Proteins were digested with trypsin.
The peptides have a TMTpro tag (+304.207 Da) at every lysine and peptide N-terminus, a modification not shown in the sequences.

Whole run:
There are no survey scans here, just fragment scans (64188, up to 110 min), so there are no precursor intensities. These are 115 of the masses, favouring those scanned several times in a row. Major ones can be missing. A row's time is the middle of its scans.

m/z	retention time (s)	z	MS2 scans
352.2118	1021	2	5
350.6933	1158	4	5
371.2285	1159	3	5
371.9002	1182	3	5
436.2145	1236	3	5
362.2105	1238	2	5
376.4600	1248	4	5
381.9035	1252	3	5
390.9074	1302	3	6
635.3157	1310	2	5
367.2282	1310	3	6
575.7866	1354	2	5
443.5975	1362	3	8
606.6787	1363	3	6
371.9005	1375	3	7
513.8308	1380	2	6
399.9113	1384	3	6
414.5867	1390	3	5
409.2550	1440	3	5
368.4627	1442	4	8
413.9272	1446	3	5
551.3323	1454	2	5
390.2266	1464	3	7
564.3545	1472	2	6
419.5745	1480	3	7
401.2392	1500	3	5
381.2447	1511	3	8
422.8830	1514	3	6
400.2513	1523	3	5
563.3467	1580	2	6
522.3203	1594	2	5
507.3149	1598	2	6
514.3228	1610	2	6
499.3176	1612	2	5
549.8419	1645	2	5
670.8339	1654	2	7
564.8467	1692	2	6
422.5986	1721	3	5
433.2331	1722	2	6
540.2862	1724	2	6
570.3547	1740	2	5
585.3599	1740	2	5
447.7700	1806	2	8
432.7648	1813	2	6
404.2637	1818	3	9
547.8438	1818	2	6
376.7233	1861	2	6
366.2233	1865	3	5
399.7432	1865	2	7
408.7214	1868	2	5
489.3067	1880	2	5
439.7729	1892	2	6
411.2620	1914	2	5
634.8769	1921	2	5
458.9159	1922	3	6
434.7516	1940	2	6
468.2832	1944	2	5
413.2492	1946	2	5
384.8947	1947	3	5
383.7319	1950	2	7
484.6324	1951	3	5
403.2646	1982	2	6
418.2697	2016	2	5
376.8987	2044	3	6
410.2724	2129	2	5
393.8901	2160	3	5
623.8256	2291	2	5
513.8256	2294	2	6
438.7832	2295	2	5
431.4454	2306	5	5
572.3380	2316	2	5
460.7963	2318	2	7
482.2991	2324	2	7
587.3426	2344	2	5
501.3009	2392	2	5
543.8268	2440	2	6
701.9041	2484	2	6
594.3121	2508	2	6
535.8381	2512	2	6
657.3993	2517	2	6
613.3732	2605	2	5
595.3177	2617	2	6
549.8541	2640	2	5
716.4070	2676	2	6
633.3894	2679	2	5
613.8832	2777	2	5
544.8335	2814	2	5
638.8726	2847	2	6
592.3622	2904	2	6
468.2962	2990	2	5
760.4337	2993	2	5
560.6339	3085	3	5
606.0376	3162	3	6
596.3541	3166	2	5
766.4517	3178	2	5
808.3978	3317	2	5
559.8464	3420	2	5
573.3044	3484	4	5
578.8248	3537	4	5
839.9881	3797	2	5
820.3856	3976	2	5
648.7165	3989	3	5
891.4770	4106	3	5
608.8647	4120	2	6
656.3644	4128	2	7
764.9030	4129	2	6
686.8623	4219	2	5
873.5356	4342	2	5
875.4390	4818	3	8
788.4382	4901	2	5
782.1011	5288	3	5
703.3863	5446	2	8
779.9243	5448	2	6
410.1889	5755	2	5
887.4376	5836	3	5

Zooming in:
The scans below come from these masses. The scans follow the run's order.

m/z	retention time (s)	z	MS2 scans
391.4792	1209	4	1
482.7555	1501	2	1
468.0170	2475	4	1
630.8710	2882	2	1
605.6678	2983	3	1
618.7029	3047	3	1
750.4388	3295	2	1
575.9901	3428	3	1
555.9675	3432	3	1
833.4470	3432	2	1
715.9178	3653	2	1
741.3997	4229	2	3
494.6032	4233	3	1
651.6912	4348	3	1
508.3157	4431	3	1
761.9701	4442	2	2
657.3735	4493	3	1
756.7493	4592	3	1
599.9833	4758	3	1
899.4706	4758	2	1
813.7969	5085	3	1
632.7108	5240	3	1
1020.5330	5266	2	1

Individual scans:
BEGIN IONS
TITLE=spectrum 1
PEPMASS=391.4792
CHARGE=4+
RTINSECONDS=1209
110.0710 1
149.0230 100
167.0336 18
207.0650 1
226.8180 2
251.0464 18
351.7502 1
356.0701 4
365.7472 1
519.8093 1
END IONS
Rank 1: RAVVHGGGVNHR (confidence 0.60); anything else (confidence 0.40)
Annotated peaks: 365.7472 = b4(2+) | 110.0710 = imm. H | 519.8093 = b8(2+)

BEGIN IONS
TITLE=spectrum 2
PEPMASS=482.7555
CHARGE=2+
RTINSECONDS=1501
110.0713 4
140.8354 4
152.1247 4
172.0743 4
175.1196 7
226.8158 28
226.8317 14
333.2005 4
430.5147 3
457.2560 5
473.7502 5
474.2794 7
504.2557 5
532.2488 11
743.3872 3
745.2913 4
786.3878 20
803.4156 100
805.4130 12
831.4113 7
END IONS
Rank 1: unknown

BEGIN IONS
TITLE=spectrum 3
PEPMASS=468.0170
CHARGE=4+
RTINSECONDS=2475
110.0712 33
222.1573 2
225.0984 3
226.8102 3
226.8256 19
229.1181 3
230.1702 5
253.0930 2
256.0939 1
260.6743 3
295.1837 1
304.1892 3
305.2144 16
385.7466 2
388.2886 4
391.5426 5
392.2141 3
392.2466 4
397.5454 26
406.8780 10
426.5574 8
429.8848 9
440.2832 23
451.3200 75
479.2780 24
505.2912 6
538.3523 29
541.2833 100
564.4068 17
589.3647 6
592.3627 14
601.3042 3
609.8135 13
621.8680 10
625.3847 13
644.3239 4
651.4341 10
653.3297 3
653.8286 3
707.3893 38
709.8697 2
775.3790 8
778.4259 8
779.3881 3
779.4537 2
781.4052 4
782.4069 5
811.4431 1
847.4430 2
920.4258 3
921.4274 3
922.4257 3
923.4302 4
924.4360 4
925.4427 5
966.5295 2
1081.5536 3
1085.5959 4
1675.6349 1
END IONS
Rank 1: RVNYEDHSLK (confidence 0.98)
Annotated peaks: 541.2833 = b6(2+) | 451.3200 = y1 | 110.0712 = imm. H | 564.4068 = y2 | 305.2144 = tag ion | 609.8135 = b7(2+) | 651.4341 = y3 | 406.8780 = b7(3+) | 644.3239 = b8-18(2+) | 225.0984 = int. HS | 601.3042 = b7-17(2+) | 653.8286 = b8(2+) iso1 | 1081.5536 = b6 | 653.3297 = b8(2+) | 385.7466 = y4-18(2+) | 709.8697 = b9(2+) | 966.5295 = b5 | 253.0930 = int. DH
Likely co-fragmented peptide: SSLDASSK (3+), giving 479.2780 = b2 | 538.3523 = y2 | 592.3627 = b3 | 625.3847 = y3 | 707.3893 = b4 | 778.4259 = b5 | 811.4431 = y5

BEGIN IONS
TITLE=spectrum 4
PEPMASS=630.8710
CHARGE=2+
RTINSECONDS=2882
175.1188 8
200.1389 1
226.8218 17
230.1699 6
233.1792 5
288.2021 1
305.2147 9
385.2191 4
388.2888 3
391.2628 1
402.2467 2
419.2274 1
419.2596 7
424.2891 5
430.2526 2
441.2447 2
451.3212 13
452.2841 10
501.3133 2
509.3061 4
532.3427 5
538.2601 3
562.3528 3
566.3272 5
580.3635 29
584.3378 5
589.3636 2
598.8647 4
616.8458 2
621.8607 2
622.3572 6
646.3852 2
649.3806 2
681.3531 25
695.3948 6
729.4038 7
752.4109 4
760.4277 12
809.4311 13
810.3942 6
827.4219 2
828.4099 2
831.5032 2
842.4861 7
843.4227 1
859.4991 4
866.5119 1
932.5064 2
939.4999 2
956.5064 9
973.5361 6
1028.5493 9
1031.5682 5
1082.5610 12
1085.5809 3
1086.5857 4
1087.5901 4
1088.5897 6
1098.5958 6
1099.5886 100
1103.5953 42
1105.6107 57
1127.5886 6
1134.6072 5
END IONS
Rank 1: NLGGNVNIR (confidence 0.99)
Annotated peaks: 760.4277 = b5 | 305.2147 = tag ion | 956.5064 = b7-17 | 175.1188 = y1 | 842.4861 = y8 | 729.4038 = y7 | 419.2596 = b1 | 973.5361 = b7 | 622.3572 = prec-17(2+) | 532.3427 = b2 | 859.4991 = b6 | 385.2191 = y3-17 | 621.8607 = prec-18(2+) | 646.3852 = b4 | 501.3133 = y4 | 589.3636 = b3 | 831.5032 = a6 | 402.2467 = y3 | 288.2021 = y2 | 391.2628 = a1

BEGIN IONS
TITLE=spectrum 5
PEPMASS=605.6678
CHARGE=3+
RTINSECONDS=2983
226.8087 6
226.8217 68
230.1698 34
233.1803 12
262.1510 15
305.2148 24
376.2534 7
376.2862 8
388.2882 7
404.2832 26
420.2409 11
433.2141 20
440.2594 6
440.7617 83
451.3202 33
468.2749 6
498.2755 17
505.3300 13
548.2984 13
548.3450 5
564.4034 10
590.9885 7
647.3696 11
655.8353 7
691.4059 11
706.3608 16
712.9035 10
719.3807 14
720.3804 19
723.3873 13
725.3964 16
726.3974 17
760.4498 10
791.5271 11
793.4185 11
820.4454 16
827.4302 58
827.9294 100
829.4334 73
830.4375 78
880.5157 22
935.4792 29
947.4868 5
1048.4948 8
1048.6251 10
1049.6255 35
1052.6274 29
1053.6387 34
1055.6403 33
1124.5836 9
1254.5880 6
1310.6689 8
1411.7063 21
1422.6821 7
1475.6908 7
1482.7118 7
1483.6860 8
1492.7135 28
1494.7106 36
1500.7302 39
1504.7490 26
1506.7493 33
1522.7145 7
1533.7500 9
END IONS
Rank 1: VTWEDGKSER (confidence 0.99)
Annotated peaks: 440.7617 = y5(2+) | 935.4792 = b5 | 404.2832 = b1 | 305.2148 = tag ion | 880.5157 = y5 | 1411.7063 = y9 | 498.2755 = y6(2+) | 820.4454 = b4 | 706.3608 = y9(2+) | 505.3300 = b2 | 691.4059 = b3 | 712.9035 = b7(2+) | 1124.5836 = y7 | 376.2862 = a1 | 1310.6689 = y8 | 655.8353 = y8(2+)

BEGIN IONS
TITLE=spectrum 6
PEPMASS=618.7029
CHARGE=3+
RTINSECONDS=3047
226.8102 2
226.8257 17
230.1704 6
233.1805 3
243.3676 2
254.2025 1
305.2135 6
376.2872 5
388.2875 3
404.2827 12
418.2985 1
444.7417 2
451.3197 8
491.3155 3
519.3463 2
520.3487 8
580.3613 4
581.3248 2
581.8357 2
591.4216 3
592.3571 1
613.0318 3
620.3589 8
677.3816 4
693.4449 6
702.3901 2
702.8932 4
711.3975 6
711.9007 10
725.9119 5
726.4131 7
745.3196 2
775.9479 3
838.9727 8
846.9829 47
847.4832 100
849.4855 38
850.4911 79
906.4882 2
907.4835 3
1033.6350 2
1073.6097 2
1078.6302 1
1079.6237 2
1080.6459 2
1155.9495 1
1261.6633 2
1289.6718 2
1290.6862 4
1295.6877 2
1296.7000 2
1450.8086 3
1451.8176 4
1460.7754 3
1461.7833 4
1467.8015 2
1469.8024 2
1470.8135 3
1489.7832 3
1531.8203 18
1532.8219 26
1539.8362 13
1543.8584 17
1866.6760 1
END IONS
Rank 1: VSEGQTVRLEK (confidence 0.90)
Annotated peaks: 404.2827 = b1 | 620.3589 = b3 | 451.3197 = y1 | 726.4131 = y10(2+) iso1 | 305.2135 = tag ion | 693.4449 = y3 | 725.9119 = y10(2+) | 376.2872 = a1 | 580.3613 = y2 | 702.8932 = b10(2+) iso1 | 677.3816 = b4 | 1451.8176 = y10 iso1 | 613.0318 = prec-17(3+) | 907.4835 = b6 iso1 | 1450.8086 = y10 | 491.3155 = b2 | 702.3901 = b10(2+) | 906.4882 = b6 | 581.3248 = b8(2+) | 592.3571 = a3

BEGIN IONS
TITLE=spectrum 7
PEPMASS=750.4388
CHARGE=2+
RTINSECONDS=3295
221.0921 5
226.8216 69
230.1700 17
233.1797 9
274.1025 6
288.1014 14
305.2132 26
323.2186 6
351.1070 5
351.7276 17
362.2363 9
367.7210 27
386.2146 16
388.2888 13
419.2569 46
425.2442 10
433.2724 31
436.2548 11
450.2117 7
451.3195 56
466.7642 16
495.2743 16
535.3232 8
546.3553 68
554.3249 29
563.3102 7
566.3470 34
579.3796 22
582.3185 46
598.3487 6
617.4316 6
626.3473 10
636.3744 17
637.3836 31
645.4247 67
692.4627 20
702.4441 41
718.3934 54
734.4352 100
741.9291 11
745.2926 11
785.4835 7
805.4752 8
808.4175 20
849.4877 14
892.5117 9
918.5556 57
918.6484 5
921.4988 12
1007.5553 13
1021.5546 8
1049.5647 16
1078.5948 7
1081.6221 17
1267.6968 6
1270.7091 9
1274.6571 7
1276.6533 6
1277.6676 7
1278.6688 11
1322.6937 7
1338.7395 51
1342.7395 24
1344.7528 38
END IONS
Rank 1: NYPELQK (confidence 0.95)
Annotated peaks: 918.5556 = y5 | 451.3195 = y1 | 582.3185 = b2 | 419.2569 = b1 | 554.3249 = a2 | 305.2132 = tag ion | 579.3796 = y2 | 808.4175 = b4 | 692.4627 = y3 | 1081.6221 = y6 | 1049.5647 = b6 | 921.4988 = b5 | 741.9291 = prec-17(2+)
Likely co-fragmented peptide: GAIVGM[Oxidation]TGYGESAPADK (3+), giving 433.2724 = b2 | 546.3553 = b3 | 566.3470 = y2 | 637.3836 = y3 | 645.4247 = b4 | 702.4441 = b5 | 734.4352 = y4 | 805.4752 = y5 | 849.4877 = b6 | 892.5117 = y6 | 1007.5553 = b8 | 1021.5546 = y7

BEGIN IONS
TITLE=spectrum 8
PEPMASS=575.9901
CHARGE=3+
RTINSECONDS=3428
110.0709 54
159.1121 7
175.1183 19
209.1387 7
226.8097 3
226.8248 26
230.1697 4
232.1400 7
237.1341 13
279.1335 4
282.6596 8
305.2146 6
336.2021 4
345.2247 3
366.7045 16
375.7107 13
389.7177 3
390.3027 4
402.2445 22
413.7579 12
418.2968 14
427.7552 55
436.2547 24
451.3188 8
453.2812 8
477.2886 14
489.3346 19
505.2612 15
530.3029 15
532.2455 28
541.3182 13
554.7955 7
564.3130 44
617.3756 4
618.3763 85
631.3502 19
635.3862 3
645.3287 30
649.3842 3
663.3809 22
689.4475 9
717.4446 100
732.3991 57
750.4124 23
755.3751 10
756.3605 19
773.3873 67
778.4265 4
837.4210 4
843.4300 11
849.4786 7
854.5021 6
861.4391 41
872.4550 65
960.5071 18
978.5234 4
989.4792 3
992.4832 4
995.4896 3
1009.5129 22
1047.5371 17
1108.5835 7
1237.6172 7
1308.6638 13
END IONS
Rank 1: IAEVHVQLGQGDR (confidence 0.99)
Annotated peaks: 717.4446 = b4 | 618.3763 = b3 | 773.3873 = y7 | 872.4550 = y8 | 427.7552 = b5(2+) | 110.0709 = imm. H | 645.3287 = y6 | 532.2455 = y5 | 1009.5129 = y9 | 489.3346 = b2 | 756.3605 = y7-17 | 175.1183 = y1 | 505.2612 = y9(2+) | 418.2968 = b1 | 477.2886 = b6(2+) | 237.1341 = int. VH | 541.3182 = b7(2+) | 1308.6638 = y12 | 755.3751 = y7-18 | 689.4475 = a4 | 554.7955 = y10(2+) | 209.1387 = int. VH-28 | 1237.6172 = y11 | 1108.5835 = y10 | 305.2146 = tag ion | 854.5021 = b5 | 992.4832 = y9-17 | 390.3027 = a1 | 336.2021 = int. VHV

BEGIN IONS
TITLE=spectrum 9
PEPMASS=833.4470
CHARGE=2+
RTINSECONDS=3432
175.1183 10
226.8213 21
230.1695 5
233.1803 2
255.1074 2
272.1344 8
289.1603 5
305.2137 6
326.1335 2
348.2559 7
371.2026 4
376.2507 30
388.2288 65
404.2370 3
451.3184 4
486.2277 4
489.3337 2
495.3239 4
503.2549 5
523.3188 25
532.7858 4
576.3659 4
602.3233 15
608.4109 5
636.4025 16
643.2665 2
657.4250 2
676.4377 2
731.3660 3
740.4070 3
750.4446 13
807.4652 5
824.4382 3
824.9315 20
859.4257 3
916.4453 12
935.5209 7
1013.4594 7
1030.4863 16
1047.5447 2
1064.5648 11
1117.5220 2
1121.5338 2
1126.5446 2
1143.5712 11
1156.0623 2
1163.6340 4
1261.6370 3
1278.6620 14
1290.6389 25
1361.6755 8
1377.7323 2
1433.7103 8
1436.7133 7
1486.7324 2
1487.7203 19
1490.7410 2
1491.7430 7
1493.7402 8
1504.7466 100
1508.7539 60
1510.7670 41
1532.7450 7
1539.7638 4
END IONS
Rank 1: AFINGQEVDVNR (confidence 0.99)
Annotated peaks: 388.2288 = y3 | 376.2507 = b1 | 523.3188 = b2 | 1290.6389 = y11 | 824.9315 = prec-17(2+) | 1030.4863 = y9 | 636.4025 = b3 | 602.3233 = y5 | 1278.6620 = b9 | 750.4446 = b4 | 916.4453 = y8 | 1143.5712 = y10 | 1064.5648 = b7 | 175.1183 = y1 | 272.1344 = y2-17 | 348.2559 = a1 | 1013.4594 = y9-17 | 935.5209 = b6 | 305.2137 = tag ion | 503.2549 = y4 | 608.4109 = a3 | 289.1603 = y2 | 807.4652 = b5 | 1163.6340 = b8 | 486.2277 = y4-17 | 495.3239 = a2 | 371.2026 = y3-17 | 731.3660 = y6 | 824.4382 = prec-18(2+) | 859.4257 = y7 | 1261.6370 = b9-17 | 1377.7323 = b10 | 1047.5447 = b7-17 | 1126.5446 = y10-17

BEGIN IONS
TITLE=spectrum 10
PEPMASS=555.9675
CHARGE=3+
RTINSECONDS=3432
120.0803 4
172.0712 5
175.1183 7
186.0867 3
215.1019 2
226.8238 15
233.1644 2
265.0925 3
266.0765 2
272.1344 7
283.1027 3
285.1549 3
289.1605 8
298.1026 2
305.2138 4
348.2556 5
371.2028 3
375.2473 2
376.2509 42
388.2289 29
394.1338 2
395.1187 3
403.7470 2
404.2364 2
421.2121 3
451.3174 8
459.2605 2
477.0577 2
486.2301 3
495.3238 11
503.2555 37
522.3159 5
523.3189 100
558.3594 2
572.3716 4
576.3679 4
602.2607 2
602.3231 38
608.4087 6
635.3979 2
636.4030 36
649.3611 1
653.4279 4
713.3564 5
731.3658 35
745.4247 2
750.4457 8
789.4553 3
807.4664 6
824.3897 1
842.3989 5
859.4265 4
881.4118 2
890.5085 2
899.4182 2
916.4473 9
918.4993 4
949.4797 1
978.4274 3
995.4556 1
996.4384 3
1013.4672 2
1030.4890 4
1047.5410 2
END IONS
Same neutral mass as scan 9, at another charge and at about the same time. Shared peaks include that scan's y2, y3, y4, y5, y6, y7, y8 and y9.
Rank 1: AFINGQEVDVNR (confidence 0.99)
Annotated peaks: 523.3189 = b2 | 376.2509 = b1 | 602.3231 = y5 | 503.2555 = y4 | 636.4030 = b3 | 731.3658 = y6 | 388.2289 = y3 | 495.3238 = a2 | 916.4473 = y8 | 750.4457 = b4 | 289.1605 = y2 | 175.1183 = y1 | 272.1344 = y2-17 | 807.4664 = b5 | 608.4087 = a3 | 713.3564 = y6-18 | 348.2556 = a1 | 172.0712 = int. NG | 842.3989 = y7-17 | 305.2138 = tag ion | 120.0803 = imm. F | 1030.4890 = y9 | 859.4265 = y7 | 918.4993 = b6-17 | 421.2121 = y7-18(2+) | 486.2301 = y4-17 | 285.1549 = int. ING | 789.4553 = b5-18 | 371.2028 = y3-17 | 186.0867 = int. GQ | 899.4182 = y8-17 | 1013.4672 = y9-17 | 215.1019 = int. VD | 1047.5410 = b7-17

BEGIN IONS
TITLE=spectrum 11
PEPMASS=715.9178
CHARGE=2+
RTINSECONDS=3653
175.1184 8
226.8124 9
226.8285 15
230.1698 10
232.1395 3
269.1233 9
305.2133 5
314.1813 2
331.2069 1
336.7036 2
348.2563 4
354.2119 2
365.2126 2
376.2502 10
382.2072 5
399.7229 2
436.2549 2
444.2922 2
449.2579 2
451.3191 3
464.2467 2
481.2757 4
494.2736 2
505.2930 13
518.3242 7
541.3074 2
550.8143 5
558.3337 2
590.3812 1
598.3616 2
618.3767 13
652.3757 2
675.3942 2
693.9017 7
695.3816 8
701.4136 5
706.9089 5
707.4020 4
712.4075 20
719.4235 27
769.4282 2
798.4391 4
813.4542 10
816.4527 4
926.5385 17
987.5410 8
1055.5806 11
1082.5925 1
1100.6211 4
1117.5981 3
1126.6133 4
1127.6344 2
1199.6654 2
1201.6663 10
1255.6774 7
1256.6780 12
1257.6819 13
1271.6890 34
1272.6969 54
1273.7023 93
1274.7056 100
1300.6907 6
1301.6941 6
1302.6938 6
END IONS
Rank 1: AELTPGNLVGR (confidence 0.99)
Annotated peaks: 719.4235 = b4 | 712.4075 = y7 | 926.5385 = y9 | 618.3767 = b3 | 505.2930 = b2 | 1055.5806 = y10 | 376.2502 = b1 | 813.4542 = y8 | 269.1233 = int. PGN | 987.5410 = b7 | 175.1184 = y1 | 695.3816 = y7-17 | 382.2072 = int. PGNL | 305.2133 = tag ion | 701.4136 = b4-18 | 706.9089 = prec-18(2+) | 348.2563 = a1 | 481.2757 = int. PGNLV | 1100.6211 = b8 | 707.4020 = prec-17(2+) | 232.1395 = y2 | 314.1813 = y3-17 | 444.2922 = y4 | 541.3074 = y5-17 | 558.3337 = y5 | 331.2069 = y3 | 590.3812 = a3

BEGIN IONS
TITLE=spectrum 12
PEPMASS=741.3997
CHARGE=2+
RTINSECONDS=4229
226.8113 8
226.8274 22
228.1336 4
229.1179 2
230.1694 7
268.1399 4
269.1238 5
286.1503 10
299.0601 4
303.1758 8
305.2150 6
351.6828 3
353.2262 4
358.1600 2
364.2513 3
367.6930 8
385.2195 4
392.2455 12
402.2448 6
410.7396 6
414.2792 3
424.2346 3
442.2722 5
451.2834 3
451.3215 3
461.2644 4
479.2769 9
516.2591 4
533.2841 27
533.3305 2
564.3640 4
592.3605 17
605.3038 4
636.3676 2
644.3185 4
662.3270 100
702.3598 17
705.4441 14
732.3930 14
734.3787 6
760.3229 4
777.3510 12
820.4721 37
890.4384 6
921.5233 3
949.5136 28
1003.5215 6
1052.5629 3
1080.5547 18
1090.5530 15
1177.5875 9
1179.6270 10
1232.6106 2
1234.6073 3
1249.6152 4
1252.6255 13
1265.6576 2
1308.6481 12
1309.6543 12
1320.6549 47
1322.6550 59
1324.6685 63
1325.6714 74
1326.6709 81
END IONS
Rank 1: SSLIDEMVQR (confidence 0.99)
Annotated peaks: 662.3270 = y5 | 820.4721 = b5 | 949.5136 = b6 | 533.2841 = y4 | 1080.5547 = b7 | 592.3605 = b3 | 1090.5530 = y9 | 732.3930 = prec-18(2+) | 705.4441 = b4 | 777.3510 = y6 | 392.2455 = b1 | 286.1503 = y2-17 | 1179.6270 = b8 | 479.2769 = b2 | 303.1758 = y2 | 305.2150 = tag ion | 1003.5215 = y8 | 890.4384 = y7 | 402.2448 = y3 | 228.1336 = int. VQ | 760.3229 = y6-17 | 385.2195 = y3-17 | 644.3185 = y5-18 | 564.3640 = a3 | 516.2591 = y4-17 | 461.2644 = b2-18 | 1052.5629 = a7 | 451.2834 = a2 | 364.2513 = a1 | 921.5233 = a6 | 358.1600 = int. IDE | 229.1179 = int. ID

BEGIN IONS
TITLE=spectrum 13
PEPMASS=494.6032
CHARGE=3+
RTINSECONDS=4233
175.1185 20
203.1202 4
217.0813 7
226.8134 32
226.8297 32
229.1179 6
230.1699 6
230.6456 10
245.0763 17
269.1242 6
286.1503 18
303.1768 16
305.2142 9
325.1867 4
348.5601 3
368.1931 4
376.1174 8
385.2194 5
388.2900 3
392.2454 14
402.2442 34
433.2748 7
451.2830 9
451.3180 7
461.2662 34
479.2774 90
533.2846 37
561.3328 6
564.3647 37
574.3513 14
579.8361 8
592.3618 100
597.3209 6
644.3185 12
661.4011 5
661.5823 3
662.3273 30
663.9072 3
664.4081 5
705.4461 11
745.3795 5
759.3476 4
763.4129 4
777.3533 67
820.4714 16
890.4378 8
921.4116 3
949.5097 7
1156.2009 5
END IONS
Same neutral mass as scan 12, at another charge and at about the same time. Recurring here: that scan's b5, b6, y2, y3, y4, y5, y6 and y7.
Rank 1: SSLIDEMVQR (confidence 0.99)
Annotated peaks: 592.3618 = b3 | 479.2774 = b2 | 777.3533 = y6 | 564.3647 = a3 | 533.2846 = y4 | 402.2442 = y3 | 461.2662 = b2-18 | 662.3273 = y5 | 175.1185 = y1 | 286.1503 = y2-17 | 245.0763 = int. DE | 820.4714 = b5 | 303.1768 = y2 | 392.2454 = b1 | 574.3513 = b3-18 | 644.3185 = y5-18 | 705.4461 = b4 | 451.2830 = a2 | 305.2142 = tag ion | 376.1174 = int. DEM | 890.4378 = y7 | 217.0813 = int. DE-28 | 949.5097 = b6 | 229.1179 = int. ID | 385.2194 = y3-17 | 759.3476 = y6-18

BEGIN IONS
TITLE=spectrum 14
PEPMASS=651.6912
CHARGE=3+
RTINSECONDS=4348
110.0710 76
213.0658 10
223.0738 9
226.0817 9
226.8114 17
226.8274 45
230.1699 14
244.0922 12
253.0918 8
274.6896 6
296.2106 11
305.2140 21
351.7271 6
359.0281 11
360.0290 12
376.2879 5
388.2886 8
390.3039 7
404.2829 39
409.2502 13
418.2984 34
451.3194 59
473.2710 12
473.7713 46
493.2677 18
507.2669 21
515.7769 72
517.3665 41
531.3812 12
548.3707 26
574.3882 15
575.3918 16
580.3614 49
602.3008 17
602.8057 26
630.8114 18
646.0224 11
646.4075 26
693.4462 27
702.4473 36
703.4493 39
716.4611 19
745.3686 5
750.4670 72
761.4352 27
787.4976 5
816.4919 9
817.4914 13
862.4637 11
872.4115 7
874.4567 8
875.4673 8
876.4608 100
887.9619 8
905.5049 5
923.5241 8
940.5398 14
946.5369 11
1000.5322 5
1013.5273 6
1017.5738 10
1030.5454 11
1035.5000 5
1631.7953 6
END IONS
Rank 1: ILDDDHW[Trp->Kynurenin]GLEK (confidence 0.90)
Annotated peaks: 876.4608 = b5 | 110.0710 = imm. H | 750.4670 = y4 | 451.3194 = y1 | 580.3614 = y2 | 418.2984 = b1 | 693.4462 = y3 | 761.4352 = b4 | 646.4075 = b3 | 305.2140 = tag ion | 507.2669 = b6(2+) | 630.8114 = b8(2+) | 602.3008 = b7(2+) | 940.5398 = y5 | 531.3812 = b2 | 253.0918 = int. DH | 390.3039 = a1 | 1013.5273 = b6

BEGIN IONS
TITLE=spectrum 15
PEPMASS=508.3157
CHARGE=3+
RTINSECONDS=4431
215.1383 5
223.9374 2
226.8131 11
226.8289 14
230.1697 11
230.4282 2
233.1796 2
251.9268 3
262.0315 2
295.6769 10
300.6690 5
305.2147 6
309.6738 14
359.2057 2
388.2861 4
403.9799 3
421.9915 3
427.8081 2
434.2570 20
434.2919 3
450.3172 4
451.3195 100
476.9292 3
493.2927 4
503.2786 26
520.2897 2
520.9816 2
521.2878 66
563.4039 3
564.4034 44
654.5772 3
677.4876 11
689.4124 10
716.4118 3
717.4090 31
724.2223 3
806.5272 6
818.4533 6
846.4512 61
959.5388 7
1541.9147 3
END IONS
Rank 1: ESPVELLK (confidence 0.99)
Annotated peaks: 451.3195 = y1 | 521.2878 = b2 | 846.4512 = b5 | 564.4034 = y2 | 717.4090 = b4 | 503.2786 = b2-18 | 434.2570 = b1 | 677.4876 = y3 | 689.4124 = a4 | 959.5388 = b6 | 305.2147 = tag ion | 806.5272 = y4 | 818.4533 = a5 | 493.2927 = a2 | 434.2919 = y1-17

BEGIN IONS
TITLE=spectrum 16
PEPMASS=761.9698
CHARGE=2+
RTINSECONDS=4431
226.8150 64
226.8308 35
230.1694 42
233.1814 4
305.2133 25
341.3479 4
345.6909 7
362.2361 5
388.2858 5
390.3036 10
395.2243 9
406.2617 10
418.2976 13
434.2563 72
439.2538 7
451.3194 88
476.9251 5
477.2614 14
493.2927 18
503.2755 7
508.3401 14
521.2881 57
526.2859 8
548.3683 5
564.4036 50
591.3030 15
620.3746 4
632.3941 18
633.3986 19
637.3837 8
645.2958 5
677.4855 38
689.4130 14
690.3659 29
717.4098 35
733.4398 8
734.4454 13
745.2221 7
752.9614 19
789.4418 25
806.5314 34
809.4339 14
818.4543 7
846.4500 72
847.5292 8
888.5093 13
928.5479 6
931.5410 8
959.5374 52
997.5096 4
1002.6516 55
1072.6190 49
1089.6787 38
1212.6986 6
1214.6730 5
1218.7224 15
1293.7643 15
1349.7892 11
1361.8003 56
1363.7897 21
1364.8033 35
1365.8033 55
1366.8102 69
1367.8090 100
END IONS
The same neutral mass as scan 15, in a different charge state and at about the same time. Recurring here: scan 15's b2, b4, b5, b6, y1, y2, y3 and y4.
Rank 1: ESPVELLK (confidence 0.99)
Annotated peaks: 451.3194 = y1 | 846.4500 = b5 | 434.2563 = b1 | 521.2881 = b2 | 1002.6516 = y6 | 959.5374 = b6 | 564.4036 = y2 | 1072.6190 = b7 | 1089.6787 = y7 | 677.4855 = y3 | 717.4098 = b4 | 806.5314 = y4 | 305.2133 = tag ion | 752.9614 = prec-18(2+) | 493.2927 = a2 | 689.4130 = a4 | 406.2617 = a1 | 931.5410 = a6 | 818.4543 = a5 | 439.2538 = int. PVEL | 503.2755 = b2-18

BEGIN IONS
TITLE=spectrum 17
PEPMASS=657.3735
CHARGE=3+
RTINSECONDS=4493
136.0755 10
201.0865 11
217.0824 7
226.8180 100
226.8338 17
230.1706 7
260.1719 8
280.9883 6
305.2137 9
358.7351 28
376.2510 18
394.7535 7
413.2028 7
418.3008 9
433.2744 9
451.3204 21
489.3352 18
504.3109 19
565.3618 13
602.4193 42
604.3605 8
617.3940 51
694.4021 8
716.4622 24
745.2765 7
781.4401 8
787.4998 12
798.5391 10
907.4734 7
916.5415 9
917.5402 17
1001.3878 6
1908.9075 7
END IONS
Rank 1: AILPVDEFSENK (confidence 0.99)
Annotated peaks: 602.4193 = b3 | 451.3204 = y1 | 376.2510 = b1 | 489.3352 = b2 | 565.3618 = y2 | 798.5391 = b5 | 305.2137 = tag ion | 694.4021 = y3 | 781.4401 = y4

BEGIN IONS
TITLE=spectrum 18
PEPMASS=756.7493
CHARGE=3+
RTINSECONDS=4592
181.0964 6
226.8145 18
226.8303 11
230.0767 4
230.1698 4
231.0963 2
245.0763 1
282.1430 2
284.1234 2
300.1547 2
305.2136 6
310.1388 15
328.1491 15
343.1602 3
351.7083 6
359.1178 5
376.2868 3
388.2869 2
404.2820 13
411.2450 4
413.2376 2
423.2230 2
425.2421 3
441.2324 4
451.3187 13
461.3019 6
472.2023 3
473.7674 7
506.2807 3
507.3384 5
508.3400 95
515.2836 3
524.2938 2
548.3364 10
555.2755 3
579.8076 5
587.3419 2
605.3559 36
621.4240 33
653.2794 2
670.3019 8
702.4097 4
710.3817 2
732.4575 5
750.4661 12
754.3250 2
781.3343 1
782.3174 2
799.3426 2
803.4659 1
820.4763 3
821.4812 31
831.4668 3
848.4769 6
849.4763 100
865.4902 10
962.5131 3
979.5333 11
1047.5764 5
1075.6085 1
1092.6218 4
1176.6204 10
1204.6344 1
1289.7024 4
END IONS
Rank 1: VGSGPFPTELNDEIGK (confidence 0.99)
Annotated peaks: 849.4763 = b6 | 508.3400 = y2 | 605.3559 = b4 | 621.4240 = y3 | 821.4812 = a6 | 310.1388 = int. PTE-18 | 328.1491 = int. PTE | 451.3187 = y1 | 404.2820 = b1 | 750.4661 = y4 | 979.5333 = y6 | 865.4902 = y5 | 548.3364 = b3 | 1176.6204 = b9 | 670.3019 = int. PTELND | 461.3019 = b2 | 305.2136 = tag ion | 359.1178 = int. NDE | 732.4575 = y4-18 | 1047.5764 = b8 | 1092.6218 = y7 | 441.2324 = int. PTEL | 702.4097 = b5 | 1289.7024 = b10 | 230.0767 = int. ND | 376.2868 = a1 | 472.2023 = int. ELND | 831.4668 = b6-18 | 555.2755 = int. PTELN | 962.5131 = y6-17 | 343.1602 = int. LND | 587.3419 = b4-18 | 282.1430 = int. EIG-18 | 231.0963 = int. TE | 300.1547 = int. EIG | 710.3817 = y10(2+) | 245.0763 = int. DE | 1204.6344 = y8-17

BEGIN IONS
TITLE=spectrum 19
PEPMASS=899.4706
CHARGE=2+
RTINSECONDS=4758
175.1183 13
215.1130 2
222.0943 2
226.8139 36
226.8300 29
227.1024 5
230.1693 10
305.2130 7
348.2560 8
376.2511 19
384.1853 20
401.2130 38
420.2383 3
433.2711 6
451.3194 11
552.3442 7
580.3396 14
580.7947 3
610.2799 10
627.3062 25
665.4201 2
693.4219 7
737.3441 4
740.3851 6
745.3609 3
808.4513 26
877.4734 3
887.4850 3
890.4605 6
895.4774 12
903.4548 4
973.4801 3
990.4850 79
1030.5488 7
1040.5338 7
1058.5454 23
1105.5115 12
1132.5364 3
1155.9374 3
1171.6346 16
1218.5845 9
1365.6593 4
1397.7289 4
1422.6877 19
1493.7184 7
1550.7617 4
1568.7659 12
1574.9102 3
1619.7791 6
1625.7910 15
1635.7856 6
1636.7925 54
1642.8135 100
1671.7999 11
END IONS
Rank 1: AGFLDSYIPEPER (confidence 0.99)
Annotated peaks: 990.4850 = y8 | 401.2130 = y3 | 808.4513 = b5 | 627.3062 = y5 | 1058.5454 = b7 | 384.1853 = y3-17 | 376.2511 = b1 | 1422.6877 = y12 | 1171.6346 = b8 | 580.3396 = b3 | 175.1183 = y1 | 1105.5115 = y9 | 895.4774 = b6 | 610.2799 = y5-17 | 1218.5845 = y10 | 348.2560 = a1 | 1040.5338 = b7-18 | 305.2130 = tag ion | 1030.5488 = a7 | 693.4219 = b4 | 552.3442 = a3 | 890.4605 = prec-18(2+) | 433.2711 = b2 | 740.3851 = y6 | 227.1024 = int. PE | 903.4548 = y7 | 1397.7289 = b10 | 1365.6593 = y11 | 877.4734 = b6-18

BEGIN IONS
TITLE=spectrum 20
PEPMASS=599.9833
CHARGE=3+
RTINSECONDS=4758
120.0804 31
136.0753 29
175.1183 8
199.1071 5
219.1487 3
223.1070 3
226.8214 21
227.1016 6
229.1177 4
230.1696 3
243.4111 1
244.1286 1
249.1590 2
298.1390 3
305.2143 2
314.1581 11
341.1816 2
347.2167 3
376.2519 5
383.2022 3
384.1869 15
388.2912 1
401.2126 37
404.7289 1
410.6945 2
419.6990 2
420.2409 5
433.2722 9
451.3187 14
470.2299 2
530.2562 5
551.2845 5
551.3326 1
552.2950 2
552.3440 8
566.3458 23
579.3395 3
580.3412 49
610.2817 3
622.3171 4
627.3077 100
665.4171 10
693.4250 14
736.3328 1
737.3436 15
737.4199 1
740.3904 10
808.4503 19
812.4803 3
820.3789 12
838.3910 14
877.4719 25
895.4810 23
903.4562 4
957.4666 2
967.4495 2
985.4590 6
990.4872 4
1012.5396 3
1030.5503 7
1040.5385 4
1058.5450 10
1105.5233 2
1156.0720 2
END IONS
Same neutral mass as scan 19, at another charge and at about the same time. The peaks in common include that scan's b7, y1, y3, y5, y6, y7, y8 and y9.
Rank 1: AGFLDSYIPEPER (confidence 0.99)
Annotated peaks: 627.3077 = y5 | 580.3412 = b3 | 401.2126 = y3 | 120.0804 = imm. F | 136.0753 = imm. Y | 877.4719 = b6-18 | 895.4810 = b6 | 808.4503 = b5 | 384.1869 = y3-17 | 693.4250 = b4 | 314.1581 = y5(2+) | 740.3904 = y6 | 1058.5450 = b7 | 433.2722 = b2 | 175.1183 = y1 | 552.3440 = a3 | 1030.5503 = a7 | 227.1016 = int. PE | 376.2519 = b1 | 199.1071 = int. PE-28 | 530.2562 = y4 | 990.4872 = y8 | 903.4562 = y7 | 229.1177 = int. LD | 1040.5385 = b7-18 | 610.2817 = y5-17 | 383.2022 = y3-18 | 305.2143 = tag ion | 1105.5233 = y9

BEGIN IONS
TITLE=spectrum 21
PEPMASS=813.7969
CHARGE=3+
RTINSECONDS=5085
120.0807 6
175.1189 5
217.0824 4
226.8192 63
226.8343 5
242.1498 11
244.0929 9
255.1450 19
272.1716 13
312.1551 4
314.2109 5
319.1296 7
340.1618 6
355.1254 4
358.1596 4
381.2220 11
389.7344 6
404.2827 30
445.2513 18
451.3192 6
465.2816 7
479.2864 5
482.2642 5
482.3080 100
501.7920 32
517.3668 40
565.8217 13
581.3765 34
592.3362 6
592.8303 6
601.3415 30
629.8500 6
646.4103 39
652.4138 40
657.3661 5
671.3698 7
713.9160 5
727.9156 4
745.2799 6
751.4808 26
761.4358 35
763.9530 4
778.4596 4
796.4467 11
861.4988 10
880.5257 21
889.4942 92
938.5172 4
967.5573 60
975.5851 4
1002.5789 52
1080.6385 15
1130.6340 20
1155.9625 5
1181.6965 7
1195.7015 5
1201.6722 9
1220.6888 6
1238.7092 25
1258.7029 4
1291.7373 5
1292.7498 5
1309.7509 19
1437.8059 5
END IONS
Rank 1: VIEDQLQAGTLSEVAVPLPR (confidence 0.99)
Annotated peaks: 482.3080 = y4 | 889.4942 = b5 | 967.5573 = y9 | 1002.5789 = b6 | 517.3668 = b2 | 652.4138 = y6 | 646.4103 = b3 | 761.4358 = b4 | 581.3765 = y5 | 404.2827 = b1 | 751.4808 = y7 | 1238.7092 = y12 | 880.5257 = y8 | 1130.6340 = b7 | 1309.7509 = y13 | 255.1450 = y2-17 | 1080.6385 = y10 | 272.1716 = y2 | 242.1498 = int. QL | 861.4988 = a5 | 244.0929 = int. DQ | 1201.6722 = b8 | 1181.6965 = y11 | 465.2816 = y4-17 | 1220.6888 = y12-18 | 175.1189 = y1 | 1292.7498 = y13-18 iso1 | 1291.7373 = y13-18 | 1437.8059 = y14 | 358.1596 = int. IED | 1258.7029 = b9 | 217.0824 = int. SE

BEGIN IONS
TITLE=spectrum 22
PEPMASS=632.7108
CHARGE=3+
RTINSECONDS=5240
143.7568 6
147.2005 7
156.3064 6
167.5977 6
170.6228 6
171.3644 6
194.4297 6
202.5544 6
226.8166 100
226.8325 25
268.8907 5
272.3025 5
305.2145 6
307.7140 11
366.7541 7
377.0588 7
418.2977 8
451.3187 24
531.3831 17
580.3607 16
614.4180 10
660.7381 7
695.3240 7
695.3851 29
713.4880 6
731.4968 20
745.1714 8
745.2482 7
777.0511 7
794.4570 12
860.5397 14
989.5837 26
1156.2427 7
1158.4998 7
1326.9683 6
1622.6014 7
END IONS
Rank 1: IITVEEIVDEK (confidence 0.99)
Annotated peaks: 695.3851 = y3 | 989.5837 = b6 | 451.3187 = y1 | 731.4968 = b4 | 531.3831 = b2 | 580.3607 = y2 | 860.5397 = b5 | 794.4570 = y4 | 614.4180 = b3-18 | 418.2977 = b1 | 713.4880 = b4-18 | 305.2145 = tag ion

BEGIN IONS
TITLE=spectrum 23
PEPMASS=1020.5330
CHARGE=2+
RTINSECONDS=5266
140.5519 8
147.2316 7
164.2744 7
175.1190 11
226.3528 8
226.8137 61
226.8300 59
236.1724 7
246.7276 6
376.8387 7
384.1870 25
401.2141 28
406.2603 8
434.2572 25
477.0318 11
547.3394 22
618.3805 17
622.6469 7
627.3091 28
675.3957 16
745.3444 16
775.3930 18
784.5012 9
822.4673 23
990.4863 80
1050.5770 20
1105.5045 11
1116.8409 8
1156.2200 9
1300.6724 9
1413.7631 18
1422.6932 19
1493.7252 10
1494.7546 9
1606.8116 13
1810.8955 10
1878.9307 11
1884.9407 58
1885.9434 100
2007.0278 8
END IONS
Compared with scan 20, this peptide measures about 242.12 Da heavier. Recurring here: that scan's y1, y3, y5 and y8. Moved by the same mass: scan 20's b1 to 618.3805 (b3 here), b2 to 675.3957 (b4 here), b3 to 822.4673 (b5 here), b5 to 1050.5770 (b7 here), b7 to 1300.6724 (b9 here).
Rank 1: ELAGFLDSYIPEPER (confidence 0.99)
Annotated peaks: 990.4863 = y8 | 401.2141 = y3 | 627.3091 = y5 | 434.2572 = b1 | 384.1870 = y3-17 | 822.4673 = b5 | 547.3394 = b2 | 1050.5770 = b7 | 1422.6932 = y12 | 1413.7631 = b10 | 618.3805 = b3 | 675.3957 = b4 | 1606.8116 = y14 | 175.1190 = y1 | 1493.7252 = y13 | 1300.6724 = b9 | 406.2603 = a1

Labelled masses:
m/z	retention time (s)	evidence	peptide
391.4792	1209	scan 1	RAVVHGGGVNHR (uncertain)
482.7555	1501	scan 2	unknown
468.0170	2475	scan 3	RVNYEDHSLK
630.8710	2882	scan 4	NLGGNVNIR
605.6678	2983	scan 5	VTWEDGKSER
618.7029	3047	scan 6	VSEGQTVRLEK
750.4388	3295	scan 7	NYPELQK
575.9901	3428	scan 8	IAEVHVQLGQGDR
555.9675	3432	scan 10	AFINGQEVDVNR
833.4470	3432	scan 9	AFINGQEVDVNR
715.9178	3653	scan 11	AELTPGNLVGR
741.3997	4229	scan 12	SSLIDEMVQR
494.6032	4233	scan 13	SSLIDEMVQR
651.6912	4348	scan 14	ILDDDHW[Trp->Kynurenin]GLEK
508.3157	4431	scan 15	ESPVELLK
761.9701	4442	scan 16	ESPVELLK
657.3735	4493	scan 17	AILPVDEFSENK
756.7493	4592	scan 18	VGSGPFPTELNDEIGK
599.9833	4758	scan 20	AGFLDSYIPEPER
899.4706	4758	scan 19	AGFLDSYIPEPER
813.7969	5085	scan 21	VIEDQLQAGTLSEVAVPLPR
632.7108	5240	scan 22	IITVEEIVDEK
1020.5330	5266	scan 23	ELAGFLDSYIPEPER